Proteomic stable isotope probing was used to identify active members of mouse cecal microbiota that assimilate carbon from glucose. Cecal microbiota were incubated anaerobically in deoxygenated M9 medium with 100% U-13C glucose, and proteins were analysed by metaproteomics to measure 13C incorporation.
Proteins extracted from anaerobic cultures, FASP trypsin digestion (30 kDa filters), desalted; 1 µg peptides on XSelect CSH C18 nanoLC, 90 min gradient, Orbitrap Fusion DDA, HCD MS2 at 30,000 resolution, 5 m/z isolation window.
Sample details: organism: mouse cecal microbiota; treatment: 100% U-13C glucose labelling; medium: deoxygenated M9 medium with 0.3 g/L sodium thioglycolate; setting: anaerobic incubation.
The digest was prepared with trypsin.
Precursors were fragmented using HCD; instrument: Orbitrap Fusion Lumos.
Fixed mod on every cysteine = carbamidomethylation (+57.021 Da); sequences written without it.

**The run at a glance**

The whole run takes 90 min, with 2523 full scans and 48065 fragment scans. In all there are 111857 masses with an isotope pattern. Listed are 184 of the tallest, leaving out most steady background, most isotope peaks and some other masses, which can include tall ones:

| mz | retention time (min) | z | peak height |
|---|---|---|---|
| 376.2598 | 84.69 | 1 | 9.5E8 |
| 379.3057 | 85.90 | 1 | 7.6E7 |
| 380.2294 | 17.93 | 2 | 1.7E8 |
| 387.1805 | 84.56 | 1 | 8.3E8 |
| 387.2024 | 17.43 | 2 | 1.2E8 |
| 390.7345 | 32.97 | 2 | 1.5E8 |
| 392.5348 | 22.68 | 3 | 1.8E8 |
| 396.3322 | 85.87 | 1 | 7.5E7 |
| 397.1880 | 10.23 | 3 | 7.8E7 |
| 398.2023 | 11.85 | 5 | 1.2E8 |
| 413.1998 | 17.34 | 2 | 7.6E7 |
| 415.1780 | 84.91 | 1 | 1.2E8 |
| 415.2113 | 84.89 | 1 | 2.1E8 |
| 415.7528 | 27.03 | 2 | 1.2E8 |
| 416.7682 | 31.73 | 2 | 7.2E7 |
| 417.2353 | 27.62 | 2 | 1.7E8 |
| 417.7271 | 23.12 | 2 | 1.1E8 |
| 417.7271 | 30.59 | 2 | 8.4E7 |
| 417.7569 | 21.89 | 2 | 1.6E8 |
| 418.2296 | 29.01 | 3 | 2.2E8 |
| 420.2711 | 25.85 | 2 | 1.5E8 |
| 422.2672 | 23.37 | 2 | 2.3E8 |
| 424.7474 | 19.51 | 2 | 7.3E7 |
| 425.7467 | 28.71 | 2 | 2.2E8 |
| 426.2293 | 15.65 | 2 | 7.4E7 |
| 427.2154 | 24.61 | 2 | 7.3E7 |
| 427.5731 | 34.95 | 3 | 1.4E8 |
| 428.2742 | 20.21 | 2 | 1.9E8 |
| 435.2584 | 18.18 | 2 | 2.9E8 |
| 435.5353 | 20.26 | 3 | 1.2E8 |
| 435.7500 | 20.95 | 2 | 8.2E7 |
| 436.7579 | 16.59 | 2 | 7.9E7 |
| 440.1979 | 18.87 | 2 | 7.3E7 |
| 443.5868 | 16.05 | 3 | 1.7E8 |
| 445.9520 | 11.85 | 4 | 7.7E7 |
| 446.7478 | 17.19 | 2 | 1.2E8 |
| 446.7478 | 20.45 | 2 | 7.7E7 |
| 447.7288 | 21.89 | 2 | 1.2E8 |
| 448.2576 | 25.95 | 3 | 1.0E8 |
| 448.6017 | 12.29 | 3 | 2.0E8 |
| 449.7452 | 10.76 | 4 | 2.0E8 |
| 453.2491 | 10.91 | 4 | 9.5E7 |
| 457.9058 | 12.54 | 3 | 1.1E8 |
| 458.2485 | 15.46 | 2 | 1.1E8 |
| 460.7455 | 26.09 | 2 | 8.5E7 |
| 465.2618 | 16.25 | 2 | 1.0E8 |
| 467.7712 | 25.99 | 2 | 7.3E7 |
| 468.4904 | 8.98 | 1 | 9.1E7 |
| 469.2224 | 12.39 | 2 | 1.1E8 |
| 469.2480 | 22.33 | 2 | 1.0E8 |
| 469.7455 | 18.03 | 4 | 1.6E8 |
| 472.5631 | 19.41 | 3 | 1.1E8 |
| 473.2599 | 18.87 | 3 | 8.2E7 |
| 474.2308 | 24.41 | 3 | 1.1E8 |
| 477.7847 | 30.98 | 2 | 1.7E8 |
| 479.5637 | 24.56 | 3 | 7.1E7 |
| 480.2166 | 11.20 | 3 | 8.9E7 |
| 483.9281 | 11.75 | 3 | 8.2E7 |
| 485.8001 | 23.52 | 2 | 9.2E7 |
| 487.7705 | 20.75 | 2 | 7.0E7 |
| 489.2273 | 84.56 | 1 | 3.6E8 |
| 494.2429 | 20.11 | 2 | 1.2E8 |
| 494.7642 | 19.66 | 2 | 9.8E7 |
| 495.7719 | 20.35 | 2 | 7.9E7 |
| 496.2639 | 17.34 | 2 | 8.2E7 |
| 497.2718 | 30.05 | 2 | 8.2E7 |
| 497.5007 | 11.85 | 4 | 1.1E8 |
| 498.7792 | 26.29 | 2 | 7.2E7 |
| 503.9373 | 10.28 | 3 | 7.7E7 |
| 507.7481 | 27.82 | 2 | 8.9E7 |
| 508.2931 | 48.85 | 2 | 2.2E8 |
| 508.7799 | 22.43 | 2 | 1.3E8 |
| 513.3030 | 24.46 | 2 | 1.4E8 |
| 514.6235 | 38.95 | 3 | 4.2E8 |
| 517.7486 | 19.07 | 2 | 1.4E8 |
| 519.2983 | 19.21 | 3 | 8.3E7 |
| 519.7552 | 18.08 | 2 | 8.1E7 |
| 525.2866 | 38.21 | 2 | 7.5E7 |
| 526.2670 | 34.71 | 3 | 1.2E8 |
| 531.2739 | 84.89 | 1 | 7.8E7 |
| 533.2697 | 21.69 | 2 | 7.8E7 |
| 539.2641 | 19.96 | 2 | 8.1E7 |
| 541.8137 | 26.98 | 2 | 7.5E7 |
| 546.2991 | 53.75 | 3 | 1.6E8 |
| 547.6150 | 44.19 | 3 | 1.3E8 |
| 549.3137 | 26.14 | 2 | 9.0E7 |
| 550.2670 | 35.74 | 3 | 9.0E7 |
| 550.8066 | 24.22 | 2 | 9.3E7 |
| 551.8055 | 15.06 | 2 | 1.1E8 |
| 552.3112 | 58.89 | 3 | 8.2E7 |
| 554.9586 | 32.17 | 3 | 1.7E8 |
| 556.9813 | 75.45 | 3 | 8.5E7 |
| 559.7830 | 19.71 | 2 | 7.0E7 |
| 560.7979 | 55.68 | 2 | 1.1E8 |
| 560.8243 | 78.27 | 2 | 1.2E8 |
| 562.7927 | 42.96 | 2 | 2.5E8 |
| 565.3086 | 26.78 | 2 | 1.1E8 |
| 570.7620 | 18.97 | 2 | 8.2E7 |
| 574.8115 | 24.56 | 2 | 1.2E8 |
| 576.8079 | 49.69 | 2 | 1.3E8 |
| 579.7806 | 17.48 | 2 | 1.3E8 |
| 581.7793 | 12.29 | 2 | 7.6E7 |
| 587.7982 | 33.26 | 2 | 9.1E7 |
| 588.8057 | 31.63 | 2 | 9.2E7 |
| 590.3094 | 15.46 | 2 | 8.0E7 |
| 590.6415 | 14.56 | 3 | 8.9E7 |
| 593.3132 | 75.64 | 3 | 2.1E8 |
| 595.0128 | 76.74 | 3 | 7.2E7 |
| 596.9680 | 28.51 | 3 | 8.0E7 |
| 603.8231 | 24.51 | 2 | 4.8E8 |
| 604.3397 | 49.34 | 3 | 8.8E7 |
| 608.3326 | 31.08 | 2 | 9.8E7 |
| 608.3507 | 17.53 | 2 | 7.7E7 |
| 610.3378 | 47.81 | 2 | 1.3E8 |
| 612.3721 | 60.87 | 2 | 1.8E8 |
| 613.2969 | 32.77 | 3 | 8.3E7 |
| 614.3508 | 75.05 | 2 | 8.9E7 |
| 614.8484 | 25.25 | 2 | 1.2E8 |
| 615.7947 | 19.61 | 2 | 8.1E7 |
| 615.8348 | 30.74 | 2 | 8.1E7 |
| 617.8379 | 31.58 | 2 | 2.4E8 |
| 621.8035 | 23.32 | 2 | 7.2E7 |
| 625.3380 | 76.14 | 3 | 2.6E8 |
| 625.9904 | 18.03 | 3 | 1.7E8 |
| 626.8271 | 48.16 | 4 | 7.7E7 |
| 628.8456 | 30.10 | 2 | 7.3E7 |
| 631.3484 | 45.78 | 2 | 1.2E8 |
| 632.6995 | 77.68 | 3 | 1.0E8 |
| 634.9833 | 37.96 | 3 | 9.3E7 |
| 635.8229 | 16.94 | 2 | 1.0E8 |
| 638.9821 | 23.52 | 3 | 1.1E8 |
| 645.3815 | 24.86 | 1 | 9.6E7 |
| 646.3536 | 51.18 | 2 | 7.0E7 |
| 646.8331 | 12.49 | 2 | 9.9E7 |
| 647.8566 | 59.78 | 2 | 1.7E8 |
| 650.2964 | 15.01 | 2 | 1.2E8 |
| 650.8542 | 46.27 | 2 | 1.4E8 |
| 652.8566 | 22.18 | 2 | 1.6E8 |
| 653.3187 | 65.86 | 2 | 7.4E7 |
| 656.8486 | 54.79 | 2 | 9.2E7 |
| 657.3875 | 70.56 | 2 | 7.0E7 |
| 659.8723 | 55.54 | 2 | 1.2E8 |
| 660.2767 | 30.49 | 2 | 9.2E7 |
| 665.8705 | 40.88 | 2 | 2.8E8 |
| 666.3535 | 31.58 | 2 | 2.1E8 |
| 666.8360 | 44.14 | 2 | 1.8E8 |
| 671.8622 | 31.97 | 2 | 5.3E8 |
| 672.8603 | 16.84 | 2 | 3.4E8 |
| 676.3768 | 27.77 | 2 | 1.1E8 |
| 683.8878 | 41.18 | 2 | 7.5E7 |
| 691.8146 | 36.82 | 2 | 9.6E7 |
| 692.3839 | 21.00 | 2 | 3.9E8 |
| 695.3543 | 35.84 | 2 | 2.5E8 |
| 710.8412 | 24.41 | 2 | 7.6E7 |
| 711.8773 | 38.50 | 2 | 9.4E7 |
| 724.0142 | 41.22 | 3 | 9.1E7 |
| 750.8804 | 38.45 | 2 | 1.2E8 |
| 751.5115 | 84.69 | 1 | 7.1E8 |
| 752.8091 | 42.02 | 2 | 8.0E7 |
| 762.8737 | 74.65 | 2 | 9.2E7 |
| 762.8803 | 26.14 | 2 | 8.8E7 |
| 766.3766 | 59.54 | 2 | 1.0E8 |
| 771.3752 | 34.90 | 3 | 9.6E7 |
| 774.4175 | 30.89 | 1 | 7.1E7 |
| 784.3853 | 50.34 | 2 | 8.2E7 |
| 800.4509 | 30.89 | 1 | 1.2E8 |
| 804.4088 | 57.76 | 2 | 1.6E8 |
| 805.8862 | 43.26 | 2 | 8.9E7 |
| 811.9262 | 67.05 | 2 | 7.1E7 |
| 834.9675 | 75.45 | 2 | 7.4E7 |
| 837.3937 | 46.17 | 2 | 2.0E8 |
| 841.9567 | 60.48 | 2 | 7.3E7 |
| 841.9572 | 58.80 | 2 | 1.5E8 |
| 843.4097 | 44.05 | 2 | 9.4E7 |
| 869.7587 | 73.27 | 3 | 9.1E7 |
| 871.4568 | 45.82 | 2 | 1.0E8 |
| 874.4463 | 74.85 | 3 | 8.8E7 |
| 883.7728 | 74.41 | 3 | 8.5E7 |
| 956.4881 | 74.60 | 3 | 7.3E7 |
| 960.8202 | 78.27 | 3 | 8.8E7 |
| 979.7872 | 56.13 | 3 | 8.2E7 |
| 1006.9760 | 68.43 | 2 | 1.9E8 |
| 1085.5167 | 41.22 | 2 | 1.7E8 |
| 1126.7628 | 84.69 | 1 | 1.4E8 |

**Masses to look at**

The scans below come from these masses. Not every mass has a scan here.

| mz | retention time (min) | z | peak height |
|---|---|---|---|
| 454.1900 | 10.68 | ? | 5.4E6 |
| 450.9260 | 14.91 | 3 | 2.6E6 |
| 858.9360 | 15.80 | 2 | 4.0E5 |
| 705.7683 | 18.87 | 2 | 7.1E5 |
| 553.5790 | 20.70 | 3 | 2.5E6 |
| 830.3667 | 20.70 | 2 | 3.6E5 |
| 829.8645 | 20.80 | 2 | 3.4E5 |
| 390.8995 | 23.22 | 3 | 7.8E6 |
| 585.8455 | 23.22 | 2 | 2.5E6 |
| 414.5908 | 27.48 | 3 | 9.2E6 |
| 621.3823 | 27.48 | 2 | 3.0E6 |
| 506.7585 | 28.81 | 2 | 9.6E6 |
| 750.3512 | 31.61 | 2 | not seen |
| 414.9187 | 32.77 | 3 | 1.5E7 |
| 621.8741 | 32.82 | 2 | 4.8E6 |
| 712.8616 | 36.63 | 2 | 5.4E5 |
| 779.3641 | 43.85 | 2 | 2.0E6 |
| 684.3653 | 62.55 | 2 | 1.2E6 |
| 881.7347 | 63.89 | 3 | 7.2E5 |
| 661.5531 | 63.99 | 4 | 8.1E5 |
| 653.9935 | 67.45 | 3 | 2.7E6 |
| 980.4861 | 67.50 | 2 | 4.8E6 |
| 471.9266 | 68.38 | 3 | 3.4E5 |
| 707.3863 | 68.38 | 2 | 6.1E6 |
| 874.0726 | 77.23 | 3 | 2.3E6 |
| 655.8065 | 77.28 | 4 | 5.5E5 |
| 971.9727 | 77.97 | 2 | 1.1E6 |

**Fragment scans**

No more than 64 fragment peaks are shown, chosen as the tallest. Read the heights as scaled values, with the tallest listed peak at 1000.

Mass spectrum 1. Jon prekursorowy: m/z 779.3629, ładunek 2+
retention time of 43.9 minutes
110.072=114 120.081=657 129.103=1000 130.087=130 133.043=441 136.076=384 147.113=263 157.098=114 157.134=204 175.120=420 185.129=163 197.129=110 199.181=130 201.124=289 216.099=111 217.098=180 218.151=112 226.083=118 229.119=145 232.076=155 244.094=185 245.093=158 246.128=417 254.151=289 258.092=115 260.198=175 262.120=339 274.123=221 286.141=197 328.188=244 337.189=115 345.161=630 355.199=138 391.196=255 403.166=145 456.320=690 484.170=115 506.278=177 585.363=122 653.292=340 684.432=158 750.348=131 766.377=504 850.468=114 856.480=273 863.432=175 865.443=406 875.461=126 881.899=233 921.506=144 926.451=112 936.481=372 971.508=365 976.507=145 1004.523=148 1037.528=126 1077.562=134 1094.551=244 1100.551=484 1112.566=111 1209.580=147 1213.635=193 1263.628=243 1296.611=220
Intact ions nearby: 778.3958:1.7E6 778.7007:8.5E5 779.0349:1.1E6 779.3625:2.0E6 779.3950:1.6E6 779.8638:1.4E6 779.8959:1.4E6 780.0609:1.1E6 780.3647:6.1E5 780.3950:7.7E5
Fragment annotation: 120.081 immonium F, 175.120 y1, 245.093 b2-NH3, 262.120 b2, 391.196 y3, 653.292 y5, 766.377 y6, 865.443 y7, 936.481 y8, 1037.528 y9, 1094.551 y10, 1209.580 y11, 1296.611 y12
Best match: FNSDGTAVIFDSER 99%

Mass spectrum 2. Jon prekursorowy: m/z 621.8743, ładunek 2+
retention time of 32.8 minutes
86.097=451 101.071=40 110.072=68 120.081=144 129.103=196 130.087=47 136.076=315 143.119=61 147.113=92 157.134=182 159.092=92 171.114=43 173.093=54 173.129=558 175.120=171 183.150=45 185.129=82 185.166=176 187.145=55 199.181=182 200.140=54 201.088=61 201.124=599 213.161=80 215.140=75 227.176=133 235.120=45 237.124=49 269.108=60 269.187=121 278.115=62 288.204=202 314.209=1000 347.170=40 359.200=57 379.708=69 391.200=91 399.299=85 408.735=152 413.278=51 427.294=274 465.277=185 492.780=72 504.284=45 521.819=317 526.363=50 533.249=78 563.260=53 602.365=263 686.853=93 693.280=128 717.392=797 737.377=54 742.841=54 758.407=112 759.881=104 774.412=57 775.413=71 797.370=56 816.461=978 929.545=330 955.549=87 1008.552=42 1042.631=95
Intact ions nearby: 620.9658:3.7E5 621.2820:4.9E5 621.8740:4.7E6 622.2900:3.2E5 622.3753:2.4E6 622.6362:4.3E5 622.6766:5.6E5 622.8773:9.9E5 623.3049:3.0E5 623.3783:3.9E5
Fragment annotation: 86.097 immonium L/I, 173.129 a2, 175.120 y1, 185.166 internal-IV-CO, 199.181 internal-LL-CO, 201.124 b2, 213.161 internal-IV, 227.176 internal-LL, 288.204 y2, 314.209 b3, 359.200 y6^2, 399.299 a4, 408.735 y7^2, 427.294 b4, 465.277 y8^2, 521.819 y9^2, 526.363 b5, 602.365 y5, 717.392 y6, 816.461 y7, 929.545 y8, 955.549 b9, 1042.631 y9
Best match: SLLIVN[Deamidated]GKEIR 99%

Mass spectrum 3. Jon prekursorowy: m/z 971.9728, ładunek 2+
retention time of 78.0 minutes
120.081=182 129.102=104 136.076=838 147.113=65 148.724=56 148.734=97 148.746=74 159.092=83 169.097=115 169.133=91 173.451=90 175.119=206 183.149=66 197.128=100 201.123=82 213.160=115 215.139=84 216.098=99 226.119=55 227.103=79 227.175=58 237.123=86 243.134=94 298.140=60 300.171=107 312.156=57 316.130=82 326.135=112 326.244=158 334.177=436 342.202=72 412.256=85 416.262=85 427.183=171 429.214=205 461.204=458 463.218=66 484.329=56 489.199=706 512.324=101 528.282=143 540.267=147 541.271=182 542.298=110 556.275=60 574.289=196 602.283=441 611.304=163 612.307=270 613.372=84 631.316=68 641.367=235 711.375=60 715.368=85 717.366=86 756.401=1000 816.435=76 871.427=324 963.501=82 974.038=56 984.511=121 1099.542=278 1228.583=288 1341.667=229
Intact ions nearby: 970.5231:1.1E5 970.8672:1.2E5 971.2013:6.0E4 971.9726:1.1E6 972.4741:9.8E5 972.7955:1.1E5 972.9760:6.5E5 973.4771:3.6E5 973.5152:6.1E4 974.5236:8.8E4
Fragment annotation: 136.076 immonium Y, 175.119 y1, 215.139 internal-LE-CO, 227.175 internal-IL, 243.134 internal-LE, 298.140 a3, 326.135 b3, 416.262 y3, 461.204 a4, 489.199 b4, 528.282 y4-NH3, 541.271 y9-H2O^2, 574.289 a5, 602.283 b5, 715.368 b6, 756.401 y6, 871.427 y7, 984.511 y8, 1099.542 y9, 1228.583 y10, 1341.667 y11
Best match: [Gln->pyro-Glu]-QVDYILEDIDPNEQIR 99%

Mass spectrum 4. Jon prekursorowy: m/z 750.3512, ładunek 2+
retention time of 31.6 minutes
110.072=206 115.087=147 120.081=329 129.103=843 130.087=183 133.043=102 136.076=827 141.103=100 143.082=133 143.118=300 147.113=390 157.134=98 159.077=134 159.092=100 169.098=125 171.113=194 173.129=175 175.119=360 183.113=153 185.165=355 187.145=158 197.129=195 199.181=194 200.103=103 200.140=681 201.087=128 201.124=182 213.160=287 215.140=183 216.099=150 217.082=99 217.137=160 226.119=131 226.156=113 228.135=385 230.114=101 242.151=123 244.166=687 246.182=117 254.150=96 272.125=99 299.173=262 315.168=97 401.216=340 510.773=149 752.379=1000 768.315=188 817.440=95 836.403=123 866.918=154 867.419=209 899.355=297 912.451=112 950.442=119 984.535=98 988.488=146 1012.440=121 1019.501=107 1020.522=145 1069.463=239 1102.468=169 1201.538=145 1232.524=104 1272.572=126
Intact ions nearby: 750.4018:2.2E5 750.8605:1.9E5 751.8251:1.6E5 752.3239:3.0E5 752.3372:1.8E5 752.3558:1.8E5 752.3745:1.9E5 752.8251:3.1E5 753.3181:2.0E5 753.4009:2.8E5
Fragment annotation: 175.119 y1, 200.140 a2, 228.135 b2, 299.173 b3, 401.216 y3, 1102.468 y9, 1201.538 y10, 1272.572 y11
Best match: NIAVDDNEIDPER 90%

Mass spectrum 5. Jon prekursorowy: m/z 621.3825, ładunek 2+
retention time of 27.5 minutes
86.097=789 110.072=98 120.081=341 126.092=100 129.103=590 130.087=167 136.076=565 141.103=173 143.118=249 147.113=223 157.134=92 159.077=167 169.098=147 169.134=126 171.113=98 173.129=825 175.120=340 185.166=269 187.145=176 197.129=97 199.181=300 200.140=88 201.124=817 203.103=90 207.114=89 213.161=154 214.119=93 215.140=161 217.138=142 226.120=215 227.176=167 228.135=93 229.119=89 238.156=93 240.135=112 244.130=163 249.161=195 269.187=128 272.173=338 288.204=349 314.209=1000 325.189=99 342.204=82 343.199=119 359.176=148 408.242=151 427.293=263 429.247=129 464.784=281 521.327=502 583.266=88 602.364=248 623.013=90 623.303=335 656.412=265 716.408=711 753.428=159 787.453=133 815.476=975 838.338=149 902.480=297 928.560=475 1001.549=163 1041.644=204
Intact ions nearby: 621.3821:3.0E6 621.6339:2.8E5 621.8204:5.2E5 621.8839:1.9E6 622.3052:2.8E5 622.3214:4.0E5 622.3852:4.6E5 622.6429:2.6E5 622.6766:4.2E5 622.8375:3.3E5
Compared with scan 2, the neutral mass is about 0.98 Da lighter. Shared peaks include that scan's b2, b3, b4, y1, y2 and y5. Moved by the same mass, divided by the ion's charge: scan 2's y6 to 716.408, y7 to 815.476, y7^2 to 408.242, y8 to 928.560, y8^2 to 464.784.
Fragment annotation: 86.097 immonium L/I, 173.129 a2, 175.120 y1, 185.166 internal-IV-CO, 199.181 internal-LL-CO, 201.124 b2, 213.161 internal-IV, 214.119 internal-VN, 227.176 internal-LL, 288.204 y2, 314.209 b3, 408.242 y7^2, 427.293 b4, 464.784 y8^2, 521.327 y9^2, 602.364 y5, 716.408 y6, 815.476 y7, 928.560 y8, 1041.644 y9
Best match: SLLIVNGKEIR 99%

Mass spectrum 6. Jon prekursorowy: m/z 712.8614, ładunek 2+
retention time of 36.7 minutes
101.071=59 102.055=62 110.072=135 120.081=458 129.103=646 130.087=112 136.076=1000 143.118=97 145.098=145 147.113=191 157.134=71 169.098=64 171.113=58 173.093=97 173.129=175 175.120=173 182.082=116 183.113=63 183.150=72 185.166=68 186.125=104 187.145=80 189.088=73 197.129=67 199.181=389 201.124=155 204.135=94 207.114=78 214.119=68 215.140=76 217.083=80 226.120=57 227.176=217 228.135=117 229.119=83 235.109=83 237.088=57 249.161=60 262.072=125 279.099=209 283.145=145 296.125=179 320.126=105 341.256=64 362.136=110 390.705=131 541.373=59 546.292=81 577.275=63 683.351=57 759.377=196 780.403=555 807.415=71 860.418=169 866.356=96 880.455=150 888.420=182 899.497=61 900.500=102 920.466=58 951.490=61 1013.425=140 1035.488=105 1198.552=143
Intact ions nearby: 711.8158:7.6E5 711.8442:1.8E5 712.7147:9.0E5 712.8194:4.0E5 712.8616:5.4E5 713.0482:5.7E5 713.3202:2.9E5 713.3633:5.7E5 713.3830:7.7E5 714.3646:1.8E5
Fragment annotation: 101.071 immonium Q, 102.055 immonium E, 120.081 immonium F, 136.076 immonium Y, 175.120 y1, 199.181 a2, 227.176 b2, 759.377 y7, 780.403 b7, 888.420 y8, 1035.488 y9, 1198.552 y10
Best match: IIYFEGGNVEQR 99%

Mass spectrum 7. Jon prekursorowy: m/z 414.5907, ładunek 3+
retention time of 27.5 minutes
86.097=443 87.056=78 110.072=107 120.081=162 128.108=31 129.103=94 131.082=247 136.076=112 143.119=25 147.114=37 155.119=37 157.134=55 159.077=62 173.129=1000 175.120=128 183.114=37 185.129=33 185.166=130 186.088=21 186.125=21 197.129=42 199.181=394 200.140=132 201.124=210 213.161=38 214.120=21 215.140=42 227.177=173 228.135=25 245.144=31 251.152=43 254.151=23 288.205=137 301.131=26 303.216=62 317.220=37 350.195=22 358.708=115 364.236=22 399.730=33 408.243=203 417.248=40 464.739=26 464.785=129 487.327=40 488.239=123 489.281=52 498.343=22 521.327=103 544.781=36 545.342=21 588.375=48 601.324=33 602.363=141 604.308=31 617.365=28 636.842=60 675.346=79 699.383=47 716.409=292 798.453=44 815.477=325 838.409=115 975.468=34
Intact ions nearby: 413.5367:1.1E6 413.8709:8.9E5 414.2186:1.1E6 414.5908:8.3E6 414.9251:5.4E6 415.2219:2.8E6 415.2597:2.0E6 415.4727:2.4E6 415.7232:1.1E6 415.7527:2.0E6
The same neutral mass as scan 5, at another charge and at about the same time. Shared peaks include that scan's y1, y2, y5, y6, y7, y7^2, y8^2 and y9^2.
Fragment annotation: 86.097 immonium L/I, 87.056 immonium N, 173.129 a2, 175.120 y1, 183.114 b2-H2O, 185.166 internal-IV-CO, 186.125 internal-GK, 199.181 internal-LL-CO, 201.124 b2, 213.161 internal-IV, 214.120 internal-VN, 227.177 internal-LL, 288.205 y2, 350.195 y6-NH3^2, 358.708 y6^2, 399.730 y7-NH3^2, 408.243 y7^2, 417.248 y3, 464.785 y8^2, 521.327 y9^2, 545.342 y4, 602.363 y5, 699.383 y6-NH3, 716.409 y6, 798.453 y7-NH3, 815.477 y7
Best match: SLLIVNGKEIR 99%

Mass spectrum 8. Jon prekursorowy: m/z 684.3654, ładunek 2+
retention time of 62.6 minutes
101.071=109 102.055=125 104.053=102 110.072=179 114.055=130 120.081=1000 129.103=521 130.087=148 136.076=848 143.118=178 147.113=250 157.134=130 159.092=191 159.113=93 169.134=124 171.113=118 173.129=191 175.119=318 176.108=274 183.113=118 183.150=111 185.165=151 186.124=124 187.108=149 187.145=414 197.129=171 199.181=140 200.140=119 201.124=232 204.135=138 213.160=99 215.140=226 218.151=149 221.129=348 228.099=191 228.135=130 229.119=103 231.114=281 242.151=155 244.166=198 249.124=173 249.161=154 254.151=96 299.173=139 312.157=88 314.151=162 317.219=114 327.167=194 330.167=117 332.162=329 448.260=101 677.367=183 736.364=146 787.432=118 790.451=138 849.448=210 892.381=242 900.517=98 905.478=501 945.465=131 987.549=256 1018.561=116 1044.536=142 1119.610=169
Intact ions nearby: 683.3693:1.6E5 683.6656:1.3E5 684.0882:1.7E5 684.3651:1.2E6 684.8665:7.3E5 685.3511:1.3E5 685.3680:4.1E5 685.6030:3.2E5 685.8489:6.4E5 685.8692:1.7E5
Fragment annotation: 101.071 immonium Q, 104.053 immonium M, 120.081 immonium F, 129.103 y1-H2O, 130.087 y1-NH3, 147.113 y1, 200.140 y2-H2O, 201.124 y2-NH3, 218.151 y2, 221.129 a2, 231.114 b2-H2O, 249.124 b2, 312.157 internal-TID-H2O, 317.219 y3, 330.167 internal-TID, 332.162 b3-H2O, 448.260 y4, 677.367 y6, 790.451 y7, 905.478 y8, 1018.561 y9, 1119.610 y10
Best match: FTTIDLTQMVAK 99%

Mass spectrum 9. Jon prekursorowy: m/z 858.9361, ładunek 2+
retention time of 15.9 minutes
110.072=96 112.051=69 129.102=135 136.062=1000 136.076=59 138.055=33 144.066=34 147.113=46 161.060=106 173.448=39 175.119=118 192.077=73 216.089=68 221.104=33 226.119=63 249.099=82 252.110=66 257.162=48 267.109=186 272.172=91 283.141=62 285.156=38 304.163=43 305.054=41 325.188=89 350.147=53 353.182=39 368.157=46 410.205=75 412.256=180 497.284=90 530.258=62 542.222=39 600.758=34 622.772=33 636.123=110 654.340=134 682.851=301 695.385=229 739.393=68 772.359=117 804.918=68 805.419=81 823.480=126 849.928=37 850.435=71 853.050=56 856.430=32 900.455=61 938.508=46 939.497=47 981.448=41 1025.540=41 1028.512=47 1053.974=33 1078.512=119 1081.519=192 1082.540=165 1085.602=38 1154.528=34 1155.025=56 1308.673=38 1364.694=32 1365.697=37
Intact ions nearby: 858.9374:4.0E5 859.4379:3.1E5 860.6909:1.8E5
Fragment annotation: 175.119 y1, 272.172 y2, 283.141 internal-GPQ, 325.188 a4, 353.182 b4, 410.205 b5, 497.284 y4, 654.340 y12^2, 682.851 y13^2, 695.385 y6, 739.393 y14^2, 823.480 y7, 849.928 precursor-H2O^2, 850.435 precursor-H2O^2 iso1, 938.508 y8, 1025.540 y9, 1364.694 y13, 1365.697 y13 iso1
Best match: [Gln->pyro-Glu]-QGAIGPQGSDKPTPQPR 99%

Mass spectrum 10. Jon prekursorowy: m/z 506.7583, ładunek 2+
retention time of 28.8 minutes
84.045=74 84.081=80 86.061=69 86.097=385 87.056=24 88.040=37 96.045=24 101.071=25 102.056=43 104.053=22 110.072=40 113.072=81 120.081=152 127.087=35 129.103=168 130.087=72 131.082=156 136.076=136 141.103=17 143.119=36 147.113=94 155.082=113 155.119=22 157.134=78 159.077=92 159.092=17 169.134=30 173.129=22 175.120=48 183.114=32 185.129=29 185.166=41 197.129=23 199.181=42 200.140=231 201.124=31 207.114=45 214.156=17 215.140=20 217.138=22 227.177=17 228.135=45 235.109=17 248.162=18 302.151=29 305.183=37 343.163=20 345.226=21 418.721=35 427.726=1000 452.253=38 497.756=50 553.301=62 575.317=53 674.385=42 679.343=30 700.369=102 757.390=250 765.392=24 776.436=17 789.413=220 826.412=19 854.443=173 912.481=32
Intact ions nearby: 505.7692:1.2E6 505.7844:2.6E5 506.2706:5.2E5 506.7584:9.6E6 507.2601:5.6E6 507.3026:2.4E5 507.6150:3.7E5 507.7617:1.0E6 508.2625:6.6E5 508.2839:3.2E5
Fragment annotation: 84.081 immonium K-NH3, 120.081 immonium F, 127.087 internal-PG-CO, 129.103 y1-H2O, 130.087 y1-NH3, 131.082 a2, 147.113 y1, 155.082 internal-PG, 159.077 b2, 228.135 a3, 248.162 y2, 302.151 internal-PGF, 305.183 y3, 418.721 y8-H2O^2, 427.726 y8^2, 452.253 y4, 497.756 precursor-H2O^2, 553.301 y5, 700.369 y6, 757.390 y7, 854.443 y8
Best match: GTPGFTFGTK 99%

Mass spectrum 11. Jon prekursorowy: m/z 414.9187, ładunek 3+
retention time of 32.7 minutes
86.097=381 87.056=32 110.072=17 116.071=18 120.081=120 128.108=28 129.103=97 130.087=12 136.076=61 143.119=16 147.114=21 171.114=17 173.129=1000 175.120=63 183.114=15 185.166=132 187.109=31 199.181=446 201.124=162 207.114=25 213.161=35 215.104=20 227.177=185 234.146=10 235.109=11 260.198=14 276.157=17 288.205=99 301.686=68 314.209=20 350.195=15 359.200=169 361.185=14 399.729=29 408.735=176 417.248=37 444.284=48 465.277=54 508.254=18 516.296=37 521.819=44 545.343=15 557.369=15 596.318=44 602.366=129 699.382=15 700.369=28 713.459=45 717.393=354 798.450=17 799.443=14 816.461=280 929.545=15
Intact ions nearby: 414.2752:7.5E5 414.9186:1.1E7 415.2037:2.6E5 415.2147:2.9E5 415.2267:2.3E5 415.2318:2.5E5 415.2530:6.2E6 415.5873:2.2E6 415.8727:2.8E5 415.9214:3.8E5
Same neutral mass as scan 2, in a different charge state and at about the same time. The peaks in common include that scan's y5, y6, y6^2, y7, y7^2, y8, y8^2 and y9^2.
Fragment annotation: 86.097 immonium L/I, 173.129 a2, 175.120 y1, 183.114 b2-H2O, 185.166 internal-IV-CO, 187.109 internal-VN[Deamidated]-CO, 199.181 internal-LL-CO, 201.124 b2, 213.161 internal-IV, 215.104 internal-VN[Deamidated], 227.177 internal-LL, 288.205 y2, 301.686 y5^2, 314.209 b3, 350.195 y6-H2O^2, 359.200 y6^2, 399.729 y7-H2O^2, 408.735 y7^2, 417.248 y3, 465.277 y8^2, 521.819 y9^2, 545.343 y4, 602.366 y5, 699.382 y6-H2O, 700.369 y6-NH3, 717.393 y6, 798.450 y7-H2O, 799.443 y7-NH3, 816.461 y7, 929.545 y8
Best match: SLLIVN[Deamidated]GKEIR 99%

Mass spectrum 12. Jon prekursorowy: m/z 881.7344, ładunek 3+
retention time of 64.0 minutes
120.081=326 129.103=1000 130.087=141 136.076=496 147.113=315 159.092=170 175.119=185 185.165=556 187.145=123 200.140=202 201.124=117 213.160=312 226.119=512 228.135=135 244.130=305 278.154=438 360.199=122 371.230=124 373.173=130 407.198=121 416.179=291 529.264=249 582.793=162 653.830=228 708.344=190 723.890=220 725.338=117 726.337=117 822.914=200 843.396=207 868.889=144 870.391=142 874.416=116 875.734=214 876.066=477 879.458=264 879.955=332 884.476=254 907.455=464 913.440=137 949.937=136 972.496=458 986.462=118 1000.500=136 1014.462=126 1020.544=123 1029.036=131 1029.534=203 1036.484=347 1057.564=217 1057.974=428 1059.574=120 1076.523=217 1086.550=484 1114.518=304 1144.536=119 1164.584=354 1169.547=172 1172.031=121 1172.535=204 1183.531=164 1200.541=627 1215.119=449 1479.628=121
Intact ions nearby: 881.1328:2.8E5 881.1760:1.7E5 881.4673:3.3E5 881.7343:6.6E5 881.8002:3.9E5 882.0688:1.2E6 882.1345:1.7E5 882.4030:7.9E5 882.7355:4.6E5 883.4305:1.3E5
Fragment annotation: 129.103 y1-H2O, 130.087 y1-NH3, 136.076 immonium Y, 147.113 y1, 200.140 internal-AK, 201.124 internal-LS, 226.119 b2-H2O, 244.130 b2, 278.154 y2, 373.173 b7^2, 407.198 y3, 416.179 b4, 529.264 b5, 582.793 y10^2, 653.830 y12^2, 708.344 y6, 843.396 y23^3, 868.889 b16^2, 875.734 precursor-H2O^3, 876.066 precursor-NH3^3, 949.937 y17^2, 1014.462 y18^2, 1036.484 y9, 1057.974 y19^2, 1114.518 y20^2, 1164.584 y10, 1172.031 y21^2, 1172.535 y21^2 iso1, 1183.531 b22^2, 1200.541 y22^2, 1479.628 b14
Best match: DKGDLSENAEYDAAKEAQGMLEMK 99%

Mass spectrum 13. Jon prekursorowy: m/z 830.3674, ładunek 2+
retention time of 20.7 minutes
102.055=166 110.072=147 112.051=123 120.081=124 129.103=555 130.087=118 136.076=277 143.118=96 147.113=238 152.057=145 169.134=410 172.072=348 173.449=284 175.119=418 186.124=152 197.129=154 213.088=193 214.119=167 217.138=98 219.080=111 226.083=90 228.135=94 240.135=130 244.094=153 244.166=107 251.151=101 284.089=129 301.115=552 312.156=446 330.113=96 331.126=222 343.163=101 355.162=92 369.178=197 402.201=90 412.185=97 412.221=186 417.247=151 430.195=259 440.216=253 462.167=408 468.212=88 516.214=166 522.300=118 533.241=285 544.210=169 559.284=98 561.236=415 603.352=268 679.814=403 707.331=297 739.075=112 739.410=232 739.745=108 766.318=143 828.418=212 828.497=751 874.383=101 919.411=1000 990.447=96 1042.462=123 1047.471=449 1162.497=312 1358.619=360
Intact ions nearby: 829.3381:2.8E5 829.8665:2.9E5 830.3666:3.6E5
Fragment annotation: 102.055 immonium E, 110.072 immonium H, 136.076 immonium Y, 172.072 b2, 175.119 y1, 244.094 internal-DGA, 284.089 b3-NH3, 301.115 b3, 312.156 internal-PVD, 343.163 internal-VDGA, 369.178 internal-PVDG, 440.216 internal-PVDGA, 679.814 y12^2, 707.331 y5, 919.411 y7, 990.447 y8, 1047.471 y9, 1162.497 y10, 1358.619 y12
Best match: NGEPVDGAPDYMTHR isolated at M+1 99%

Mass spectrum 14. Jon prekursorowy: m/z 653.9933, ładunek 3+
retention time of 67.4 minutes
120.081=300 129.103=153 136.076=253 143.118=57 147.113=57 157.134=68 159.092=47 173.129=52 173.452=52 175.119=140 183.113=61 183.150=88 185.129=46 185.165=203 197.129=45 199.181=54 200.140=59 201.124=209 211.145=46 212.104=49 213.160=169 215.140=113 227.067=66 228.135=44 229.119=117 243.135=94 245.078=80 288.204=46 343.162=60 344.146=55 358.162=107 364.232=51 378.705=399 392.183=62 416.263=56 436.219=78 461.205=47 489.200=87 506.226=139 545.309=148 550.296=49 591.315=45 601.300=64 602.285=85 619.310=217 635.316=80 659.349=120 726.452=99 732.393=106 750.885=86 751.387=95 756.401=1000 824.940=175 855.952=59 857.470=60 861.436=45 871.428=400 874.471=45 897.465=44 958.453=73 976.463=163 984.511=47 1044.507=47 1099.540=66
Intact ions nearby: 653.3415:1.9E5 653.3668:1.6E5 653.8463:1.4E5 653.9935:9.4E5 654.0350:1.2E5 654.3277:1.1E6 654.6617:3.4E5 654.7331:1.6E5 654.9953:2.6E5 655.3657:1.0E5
Against scan 3, this peptide measures about 17.03 Da heavier. The peaks in common include that scan's y1, y3, y6, y7, y8 and y9. Moved by the same mass: scan 3's b3 to 343.162, b4 to 506.226, b5 to 619.310, b6 to 732.393.
Fragment annotation: 136.076 immonium Y, 175.119 y1, 200.140 a2, 201.124 internal-DI-CO, 212.104 internal-PN, 215.140 internal-LE-CO, 227.067 internal-ED-H2O, 228.135 b2, 229.119 internal-DI, 243.135 internal-LE, 245.078 internal-ED, 288.204 y2, 343.162 b3, 344.146 internal-DID, 358.162 internal-LED, 378.705 y6^2, 392.183 internal-DYI, 416.263 y3, 436.219 y7^2, 489.200 b4-NH3, 506.226 b4, 545.309 y4, 591.315 a5, 601.300 b5-H2O, 602.285 b5-NH3, 619.310 b5, 659.349 y5, 732.393 b6, 756.401 y6, 861.436 b7, 871.428 y7, 958.453 b8-H2O, 976.463 b8, 984.511 y8, 1099.540 y9
Best match: QVDYILEDIDPNEQIR 99%

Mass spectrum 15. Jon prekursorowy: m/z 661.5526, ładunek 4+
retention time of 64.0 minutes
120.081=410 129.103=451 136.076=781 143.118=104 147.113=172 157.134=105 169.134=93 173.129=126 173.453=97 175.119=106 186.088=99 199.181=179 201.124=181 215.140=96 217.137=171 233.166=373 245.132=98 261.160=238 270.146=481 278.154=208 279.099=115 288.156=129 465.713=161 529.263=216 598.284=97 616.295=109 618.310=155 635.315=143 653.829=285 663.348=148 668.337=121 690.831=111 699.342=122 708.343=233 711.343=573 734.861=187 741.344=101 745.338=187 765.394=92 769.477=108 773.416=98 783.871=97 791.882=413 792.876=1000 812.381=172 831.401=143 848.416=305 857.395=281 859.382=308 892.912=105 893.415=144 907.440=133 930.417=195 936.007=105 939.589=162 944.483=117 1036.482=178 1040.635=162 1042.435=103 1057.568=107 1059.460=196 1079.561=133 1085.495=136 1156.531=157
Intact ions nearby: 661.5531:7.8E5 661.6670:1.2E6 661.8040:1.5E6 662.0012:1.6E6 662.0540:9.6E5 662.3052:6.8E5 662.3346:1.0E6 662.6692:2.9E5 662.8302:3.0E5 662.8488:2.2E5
The same neutral mass as scan 12, at another charge and at about the same time. The peaks in common include that scan's b5, y1, y2, y6, y9 and y12^2.
Fragment annotation: 129.103 y1-H2O, 136.076 immonium Y, 147.113 y1, 173.129 internal-LS-CO, 186.088 internal-NA, 201.124 internal-LS, 217.137 internal-ML-CO, 245.132 internal-ML, 278.154 y2, 279.099 internal-YD, 465.713 b9^2, 529.263 b5, 598.284 b6-H2O, 616.295 b6, 618.310 y11^2, 653.829 y12^2, 708.343 y6, 711.343 y13^2, 745.338 b7, 783.871 y14-H2O^2, 792.876 y14^2, 857.395 y15^2, 859.382 b8, 892.912 y16^2, 893.415 y16^2 iso1, 907.440 y8, 930.417 b9, 1036.482 y9, 1042.435 b10-NH3, 1059.460 b10
Best match: DKGDLSENAEYDAAKEAQGMLEMK 99%
Likely co-fragmented peptide: SSLLNAQLACIANWHER [z=3] - 175.119 y1, 288.156 b3, 741.344 y5, 812.381 y6, 1085.495 y8, 1156.531 y9

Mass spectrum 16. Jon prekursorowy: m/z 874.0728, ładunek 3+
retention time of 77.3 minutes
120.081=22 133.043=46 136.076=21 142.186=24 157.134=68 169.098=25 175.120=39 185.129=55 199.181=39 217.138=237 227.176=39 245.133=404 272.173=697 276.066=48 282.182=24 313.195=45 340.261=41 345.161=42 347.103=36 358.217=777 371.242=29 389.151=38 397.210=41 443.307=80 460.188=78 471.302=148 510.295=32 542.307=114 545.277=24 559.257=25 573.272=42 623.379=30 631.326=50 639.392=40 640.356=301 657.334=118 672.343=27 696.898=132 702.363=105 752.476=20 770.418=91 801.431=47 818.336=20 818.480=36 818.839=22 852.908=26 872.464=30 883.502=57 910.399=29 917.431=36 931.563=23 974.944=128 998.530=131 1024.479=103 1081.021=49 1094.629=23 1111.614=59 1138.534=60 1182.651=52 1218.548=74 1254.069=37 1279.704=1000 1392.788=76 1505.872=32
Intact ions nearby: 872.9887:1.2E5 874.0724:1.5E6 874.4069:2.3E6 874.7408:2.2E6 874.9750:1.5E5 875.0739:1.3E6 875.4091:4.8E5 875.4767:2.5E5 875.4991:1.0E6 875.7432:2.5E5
Fragment annotation: 133.043 immonium C(cam), 157.134 a2, 175.120 y1, 185.129 b2, 272.173 y2, 345.161 b3, 347.103 internal-ACD, 389.151 internal-CDL, 460.188 b4, 545.277 a5, 573.272 b5, 631.326 y5, 672.343 b6, 702.363 y6, 801.431 y7, 852.908 y15^2, 872.464 y8, 910.399 b16^2, 917.431 y16^2, 974.944 y17^2, 1024.479 y18^2, 1081.021 y19^2, 1138.534 y20^2, 1218.548 y21^2, 1254.069 y22^2
Best match: IACDLVDEGM[Oxidation]RTP[Oxidation]EEAVAMIDPR 99%
Likely co-fragmented peptide: MIILPAIDILNGNPVR [z=2] - 245.133 b2, 358.217 b3, 371.242 y3, 471.302 b4, 542.307 y5, 639.392 b6, 752.476 b7

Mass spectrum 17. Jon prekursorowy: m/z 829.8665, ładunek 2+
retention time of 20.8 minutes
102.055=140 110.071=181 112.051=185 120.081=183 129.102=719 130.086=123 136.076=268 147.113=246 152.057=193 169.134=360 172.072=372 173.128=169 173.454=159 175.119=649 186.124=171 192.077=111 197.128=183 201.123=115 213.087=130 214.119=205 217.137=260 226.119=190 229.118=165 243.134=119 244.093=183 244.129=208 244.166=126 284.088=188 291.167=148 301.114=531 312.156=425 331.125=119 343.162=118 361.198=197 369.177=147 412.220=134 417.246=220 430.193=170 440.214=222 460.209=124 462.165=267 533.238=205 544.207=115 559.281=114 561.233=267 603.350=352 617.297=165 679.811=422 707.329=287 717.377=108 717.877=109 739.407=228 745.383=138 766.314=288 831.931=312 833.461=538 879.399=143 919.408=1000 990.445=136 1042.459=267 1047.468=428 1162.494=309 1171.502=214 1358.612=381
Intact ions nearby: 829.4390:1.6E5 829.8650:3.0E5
Fragment annotation: 102.055 immonium E, 110.071 immonium H, 136.076 immonium Y, 172.072 b2, 175.119 y1, 226.119 internal-GAP, 244.093 internal-DGA, 284.088 b3-NH3, 301.114 b3, 312.156 internal-PVD, 343.162 internal-VDGA, 369.177 internal-PVDG, 440.214 internal-PVDGA, 460.209 y7^2, 679.811 y12^2, 707.329 y5, 919.408 y7, 990.445 y8, 1047.468 y9, 1162.494 y10, 1358.612 y12
Best match: NGEPVDGAPDYMTHR 99%

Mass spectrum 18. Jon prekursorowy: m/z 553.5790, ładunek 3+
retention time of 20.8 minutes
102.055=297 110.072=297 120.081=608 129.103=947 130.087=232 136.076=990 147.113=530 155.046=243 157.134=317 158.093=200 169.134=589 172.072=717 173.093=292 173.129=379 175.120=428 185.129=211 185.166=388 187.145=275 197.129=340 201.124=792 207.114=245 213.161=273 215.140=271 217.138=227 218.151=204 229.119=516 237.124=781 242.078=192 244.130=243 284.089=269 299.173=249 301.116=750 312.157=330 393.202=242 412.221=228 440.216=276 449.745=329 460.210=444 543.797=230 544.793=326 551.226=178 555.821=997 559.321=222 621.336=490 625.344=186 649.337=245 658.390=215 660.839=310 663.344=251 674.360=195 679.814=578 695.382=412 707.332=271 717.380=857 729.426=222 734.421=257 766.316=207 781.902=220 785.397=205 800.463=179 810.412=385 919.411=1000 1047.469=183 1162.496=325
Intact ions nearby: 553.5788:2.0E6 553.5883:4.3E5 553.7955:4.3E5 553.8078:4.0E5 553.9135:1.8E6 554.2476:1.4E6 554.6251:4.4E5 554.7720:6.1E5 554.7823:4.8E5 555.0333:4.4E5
The same neutral mass as scan 17, in a different charge state and at about the same time. The peaks in common include scan 17's b3, y1, y5, y7, y7^2, y9, y10 and y12^2.
Fragment annotation: 102.055 immonium E, 110.072 immonium H, 136.076 immonium Y, 155.046 b2-NH3, 158.093 y1-NH3, 172.072 b2, 175.120 y1, 284.089 b3-NH3, 301.116 b3, 312.157 internal-PVD, 440.216 internal-PVDGA, 460.210 y7^2, 679.814 y12^2, 707.332 y5, 919.411 y7, 1047.469 y9, 1162.496 y10
Best match: NGEPVDGAPDYMTHR 99%

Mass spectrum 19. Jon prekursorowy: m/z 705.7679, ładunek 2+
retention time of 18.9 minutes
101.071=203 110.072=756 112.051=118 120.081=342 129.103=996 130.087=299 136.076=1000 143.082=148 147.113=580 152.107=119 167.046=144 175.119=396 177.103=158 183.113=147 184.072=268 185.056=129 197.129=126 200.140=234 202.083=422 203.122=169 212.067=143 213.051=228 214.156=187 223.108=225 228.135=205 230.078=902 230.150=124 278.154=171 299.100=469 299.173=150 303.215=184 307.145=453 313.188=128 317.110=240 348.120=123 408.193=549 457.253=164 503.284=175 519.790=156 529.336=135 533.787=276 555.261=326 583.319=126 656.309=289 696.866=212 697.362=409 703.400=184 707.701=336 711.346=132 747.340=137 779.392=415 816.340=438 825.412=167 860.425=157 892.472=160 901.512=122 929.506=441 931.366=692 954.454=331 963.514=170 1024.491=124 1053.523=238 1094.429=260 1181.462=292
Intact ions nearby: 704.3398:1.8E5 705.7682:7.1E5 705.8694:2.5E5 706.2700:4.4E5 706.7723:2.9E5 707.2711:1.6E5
Fragment annotation: 120.081 immonium F, 129.103 y1-H2O, 130.087 y1-NH3, 136.076 immonium Y, 147.113 y1, 202.083 a2, 212.067 b2-H2O, 213.051 b2-NH3, 230.078 b2, 299.100 b3-H2O, 307.145 y2, 317.110 b3, 408.193 y3, 555.261 y4, 656.309 y5, 816.340 y6, 931.366 y7, 1094.429 y8, 1181.462 y9
Best match: NDSYDCTFTCK 99%

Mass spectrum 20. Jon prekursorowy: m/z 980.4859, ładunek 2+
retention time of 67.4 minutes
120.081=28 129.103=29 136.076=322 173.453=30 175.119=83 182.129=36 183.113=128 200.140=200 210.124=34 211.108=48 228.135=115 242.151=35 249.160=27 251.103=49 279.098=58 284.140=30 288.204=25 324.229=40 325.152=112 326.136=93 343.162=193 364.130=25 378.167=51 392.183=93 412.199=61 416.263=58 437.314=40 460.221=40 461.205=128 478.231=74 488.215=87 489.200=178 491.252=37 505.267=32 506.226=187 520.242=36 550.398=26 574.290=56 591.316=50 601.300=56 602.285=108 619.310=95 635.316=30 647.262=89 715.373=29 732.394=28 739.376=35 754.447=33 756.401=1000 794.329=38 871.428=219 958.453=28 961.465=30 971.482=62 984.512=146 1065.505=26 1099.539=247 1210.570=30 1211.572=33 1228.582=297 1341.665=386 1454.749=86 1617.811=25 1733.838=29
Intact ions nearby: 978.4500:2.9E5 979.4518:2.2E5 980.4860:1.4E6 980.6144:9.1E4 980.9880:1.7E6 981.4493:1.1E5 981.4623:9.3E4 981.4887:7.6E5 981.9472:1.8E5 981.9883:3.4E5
The same neutral mass as scan 14, at another charge and at about the same time. Recurring here: that scan's b6, y1, y2, y3, y6, y7, y8 and y9.
Fragment annotation: 136.076 immonium Y, 175.119 y1, 200.140 a2, 210.124 b2-H2O, 211.108 b2-NH3, 228.135 b2, 242.151 internal-QI, 251.103 internal-DY-CO, 279.098 internal-DY, 288.204 y2, 325.152 b3-H2O, 326.136 b3-NH3, 343.162 b3, 378.167 internal-VDY, 392.183 internal-DYI, 416.263 y3, 478.231 a4, 488.215 b4-H2O, 489.200 b4-NH3, 491.252 internal-VDYI, 505.267 internal-DYIL, 506.226 b4, 591.316 a5, 601.300 b5-H2O, 602.285 b5-NH3, 619.310 b5, 715.373 b6-NH3, 732.394 b6, 739.376 y6-NH3, 756.401 y6, 871.428 y7, 958.453 b8-H2O, 971.482 precursor-H2O^2, 984.512 y8, 1099.539 y9, 1210.570 y10-H2O, 1211.572 y10-H2O iso1, 1228.582 y10, 1341.665 y11, 1454.749 y12, 1617.811 y13
Best match: QVDYILEDIDPNEQIR 99%

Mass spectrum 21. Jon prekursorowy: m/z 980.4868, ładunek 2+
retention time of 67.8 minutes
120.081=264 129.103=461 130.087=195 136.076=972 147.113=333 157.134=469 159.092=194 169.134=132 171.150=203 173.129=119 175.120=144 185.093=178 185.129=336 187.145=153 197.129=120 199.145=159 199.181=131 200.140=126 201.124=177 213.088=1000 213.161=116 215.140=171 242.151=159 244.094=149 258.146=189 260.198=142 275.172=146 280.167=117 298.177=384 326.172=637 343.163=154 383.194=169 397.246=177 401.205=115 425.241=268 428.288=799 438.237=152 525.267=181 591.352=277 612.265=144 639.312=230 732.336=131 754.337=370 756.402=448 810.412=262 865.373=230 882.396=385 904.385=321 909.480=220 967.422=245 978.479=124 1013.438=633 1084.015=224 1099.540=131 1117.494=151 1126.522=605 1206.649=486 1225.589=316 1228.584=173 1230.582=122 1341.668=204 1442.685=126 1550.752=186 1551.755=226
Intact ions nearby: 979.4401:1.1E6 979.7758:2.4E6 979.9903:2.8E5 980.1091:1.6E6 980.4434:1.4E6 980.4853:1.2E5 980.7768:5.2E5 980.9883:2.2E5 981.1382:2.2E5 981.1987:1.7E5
The same neutral mass as scan 14, at another charge and at about the same time. Shared peaks include that scan's b3, y1, y6 and y9.
Fragment annotation: 136.076 immonium Y, 175.120 y1, 200.140 a2, 343.163 b3, 756.402 y6, 1099.540 y9, 1228.584 y10, 1341.668 y11
Best match: QVDYILEDIDPNEQIR 90%
Likely co-fragmented peptide: LTTCANAGDYSTMPDIVLMQDNSYQK [z=3] - 147.113 y1, 215.140 b2, 275.172 y2, 438.237 y3, 525.267 y4, 639.312 y5, 732.336 b7, 754.337 y6, 882.396 y7, 904.385 b9, 1013.438 y8, 1126.522 y9, 1225.589 y10, 1550.752 y13

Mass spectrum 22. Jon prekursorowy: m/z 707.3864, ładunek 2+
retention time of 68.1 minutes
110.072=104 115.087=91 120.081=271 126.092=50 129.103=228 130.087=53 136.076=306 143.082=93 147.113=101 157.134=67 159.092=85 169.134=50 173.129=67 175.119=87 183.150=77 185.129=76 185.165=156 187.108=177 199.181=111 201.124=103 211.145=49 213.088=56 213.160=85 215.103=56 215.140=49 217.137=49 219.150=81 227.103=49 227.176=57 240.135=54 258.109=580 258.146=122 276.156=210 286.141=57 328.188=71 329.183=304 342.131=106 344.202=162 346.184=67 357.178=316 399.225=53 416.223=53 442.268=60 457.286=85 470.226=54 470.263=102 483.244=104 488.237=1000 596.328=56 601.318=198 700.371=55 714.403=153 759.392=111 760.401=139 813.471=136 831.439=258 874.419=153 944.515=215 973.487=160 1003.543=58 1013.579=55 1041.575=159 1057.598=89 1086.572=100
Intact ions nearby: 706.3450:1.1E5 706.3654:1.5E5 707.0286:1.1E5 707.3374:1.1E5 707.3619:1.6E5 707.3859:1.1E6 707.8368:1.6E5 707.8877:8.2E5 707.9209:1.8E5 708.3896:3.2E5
Fragment annotation: 115.087 a2, 129.103 y1-H2O, 130.087 y1-NH3, 143.082 b2, 147.113 y1, 183.150 internal-IP-CO, 185.165 internal-VI-CO, 187.108 internal-DV-CO, 199.181 internal-LI-CO, 211.145 internal-IP, 213.088 internal-PD, 213.160 internal-VI, 215.103 internal-DV, 227.176 internal-LI, 258.109 b3, 258.146 y2-H2O, 276.156 y2, 286.141 internal-ADV, 328.188 internal-DVI, 329.183 a4, 342.131 internal-PDE, 344.202 internal-VIM, 357.178 b4, 399.225 internal-ADVI, 442.268 a5, 457.286 internal-IMVL, 470.226 y4-H2O, 470.263 b5, 488.237 y4, 601.318 y5, 700.371 b7, 714.403 y6, 813.471 y7, 944.515 y8, 1057.598 y9
Best match: AADVIMVLIPDEK 99%

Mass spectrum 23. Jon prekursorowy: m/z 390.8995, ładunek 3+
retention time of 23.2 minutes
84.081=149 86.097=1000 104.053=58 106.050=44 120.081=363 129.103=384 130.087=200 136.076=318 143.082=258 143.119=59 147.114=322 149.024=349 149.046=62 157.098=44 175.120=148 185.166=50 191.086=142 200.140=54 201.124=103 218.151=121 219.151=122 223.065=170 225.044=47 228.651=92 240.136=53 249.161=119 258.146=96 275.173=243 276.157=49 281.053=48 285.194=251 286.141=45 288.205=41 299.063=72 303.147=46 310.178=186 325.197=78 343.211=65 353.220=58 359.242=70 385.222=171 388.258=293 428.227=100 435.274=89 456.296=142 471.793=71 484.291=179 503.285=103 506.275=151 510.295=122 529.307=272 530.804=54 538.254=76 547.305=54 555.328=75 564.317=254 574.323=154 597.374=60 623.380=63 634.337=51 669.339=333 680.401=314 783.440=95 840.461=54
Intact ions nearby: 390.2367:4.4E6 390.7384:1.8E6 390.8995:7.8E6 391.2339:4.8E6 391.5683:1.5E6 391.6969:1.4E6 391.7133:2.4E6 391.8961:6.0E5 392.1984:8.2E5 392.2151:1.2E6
Fragment annotation: 84.081 immonium K-NH3, 86.097 immonium L/I, 129.103 y1-H2O, 130.087 y1-NH3, 147.114 y1, 200.140 y2-H2O, 201.124 a2, 218.151 y2, 258.146 y3-NH3, 275.173 y3, 286.141 internal-DLG, 385.222 b3, 388.258 y4, 456.296 a4, 471.793 y9^2, 484.291 b4, 503.285 y5, 529.307 y10^2, 574.323 y6, 597.374 b5, 783.440 b7
Best match: IDRVIADLGAK 99%

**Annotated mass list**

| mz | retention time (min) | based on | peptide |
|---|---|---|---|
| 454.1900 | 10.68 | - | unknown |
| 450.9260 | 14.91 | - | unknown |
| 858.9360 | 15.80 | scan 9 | [Gln->pyro-Glu]-QGAIGPQGSDKPTPQPR |
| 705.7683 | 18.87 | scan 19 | NDSYDCTFTCK |
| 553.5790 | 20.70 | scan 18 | NGEPVDGAPDYMTHR |
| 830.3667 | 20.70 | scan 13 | NGEPVDGAPDYMTHR isolated at M+1 |
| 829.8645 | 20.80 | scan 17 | NGEPVDGAPDYMTHR |
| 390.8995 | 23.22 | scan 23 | IDRVIADLGAK |
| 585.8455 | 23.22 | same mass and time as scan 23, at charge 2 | IDRVIADLGAK |
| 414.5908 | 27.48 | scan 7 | SLLIVNGKEIR |
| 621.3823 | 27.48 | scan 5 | SLLIVNGKEIR |
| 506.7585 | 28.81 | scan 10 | GTPGFTFGTK |
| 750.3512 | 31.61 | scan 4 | NIAVDDNEIDPER |
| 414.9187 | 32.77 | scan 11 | SLLIVN[Deamidated]GKEIR |
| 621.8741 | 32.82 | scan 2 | SLLIVN[Deamidated]GKEIR |
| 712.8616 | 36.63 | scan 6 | IIYFEGGNVEQR |
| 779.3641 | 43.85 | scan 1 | FNSDGTAVIFDSER |
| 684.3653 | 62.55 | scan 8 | FTTIDLTQMVAK |
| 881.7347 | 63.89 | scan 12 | DKGDLSENAEYDAAKEAQGMLEMK |
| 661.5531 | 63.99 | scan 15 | DKGDLSENAEYDAAKEAQGMLEMK |
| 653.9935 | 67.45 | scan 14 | QVDYILEDIDPNEQIR |
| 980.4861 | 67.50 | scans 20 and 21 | QVDYILEDIDPNEQIR |
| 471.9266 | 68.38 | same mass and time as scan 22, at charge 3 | AADVIMVLIPDEK |
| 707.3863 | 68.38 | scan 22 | AADVIMVLIPDEK |
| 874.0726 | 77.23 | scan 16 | IACDLVDEGM[Oxidation]RTP[Oxidation]EEAVAMIDPR |
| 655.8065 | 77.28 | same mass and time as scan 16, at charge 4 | IACDLVDEGM[Oxidation]RTP[Oxidation]EEAVAMIDPR |
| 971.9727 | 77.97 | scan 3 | [Gln->pyro-Glu]-QVDYILEDIDPNEQIR |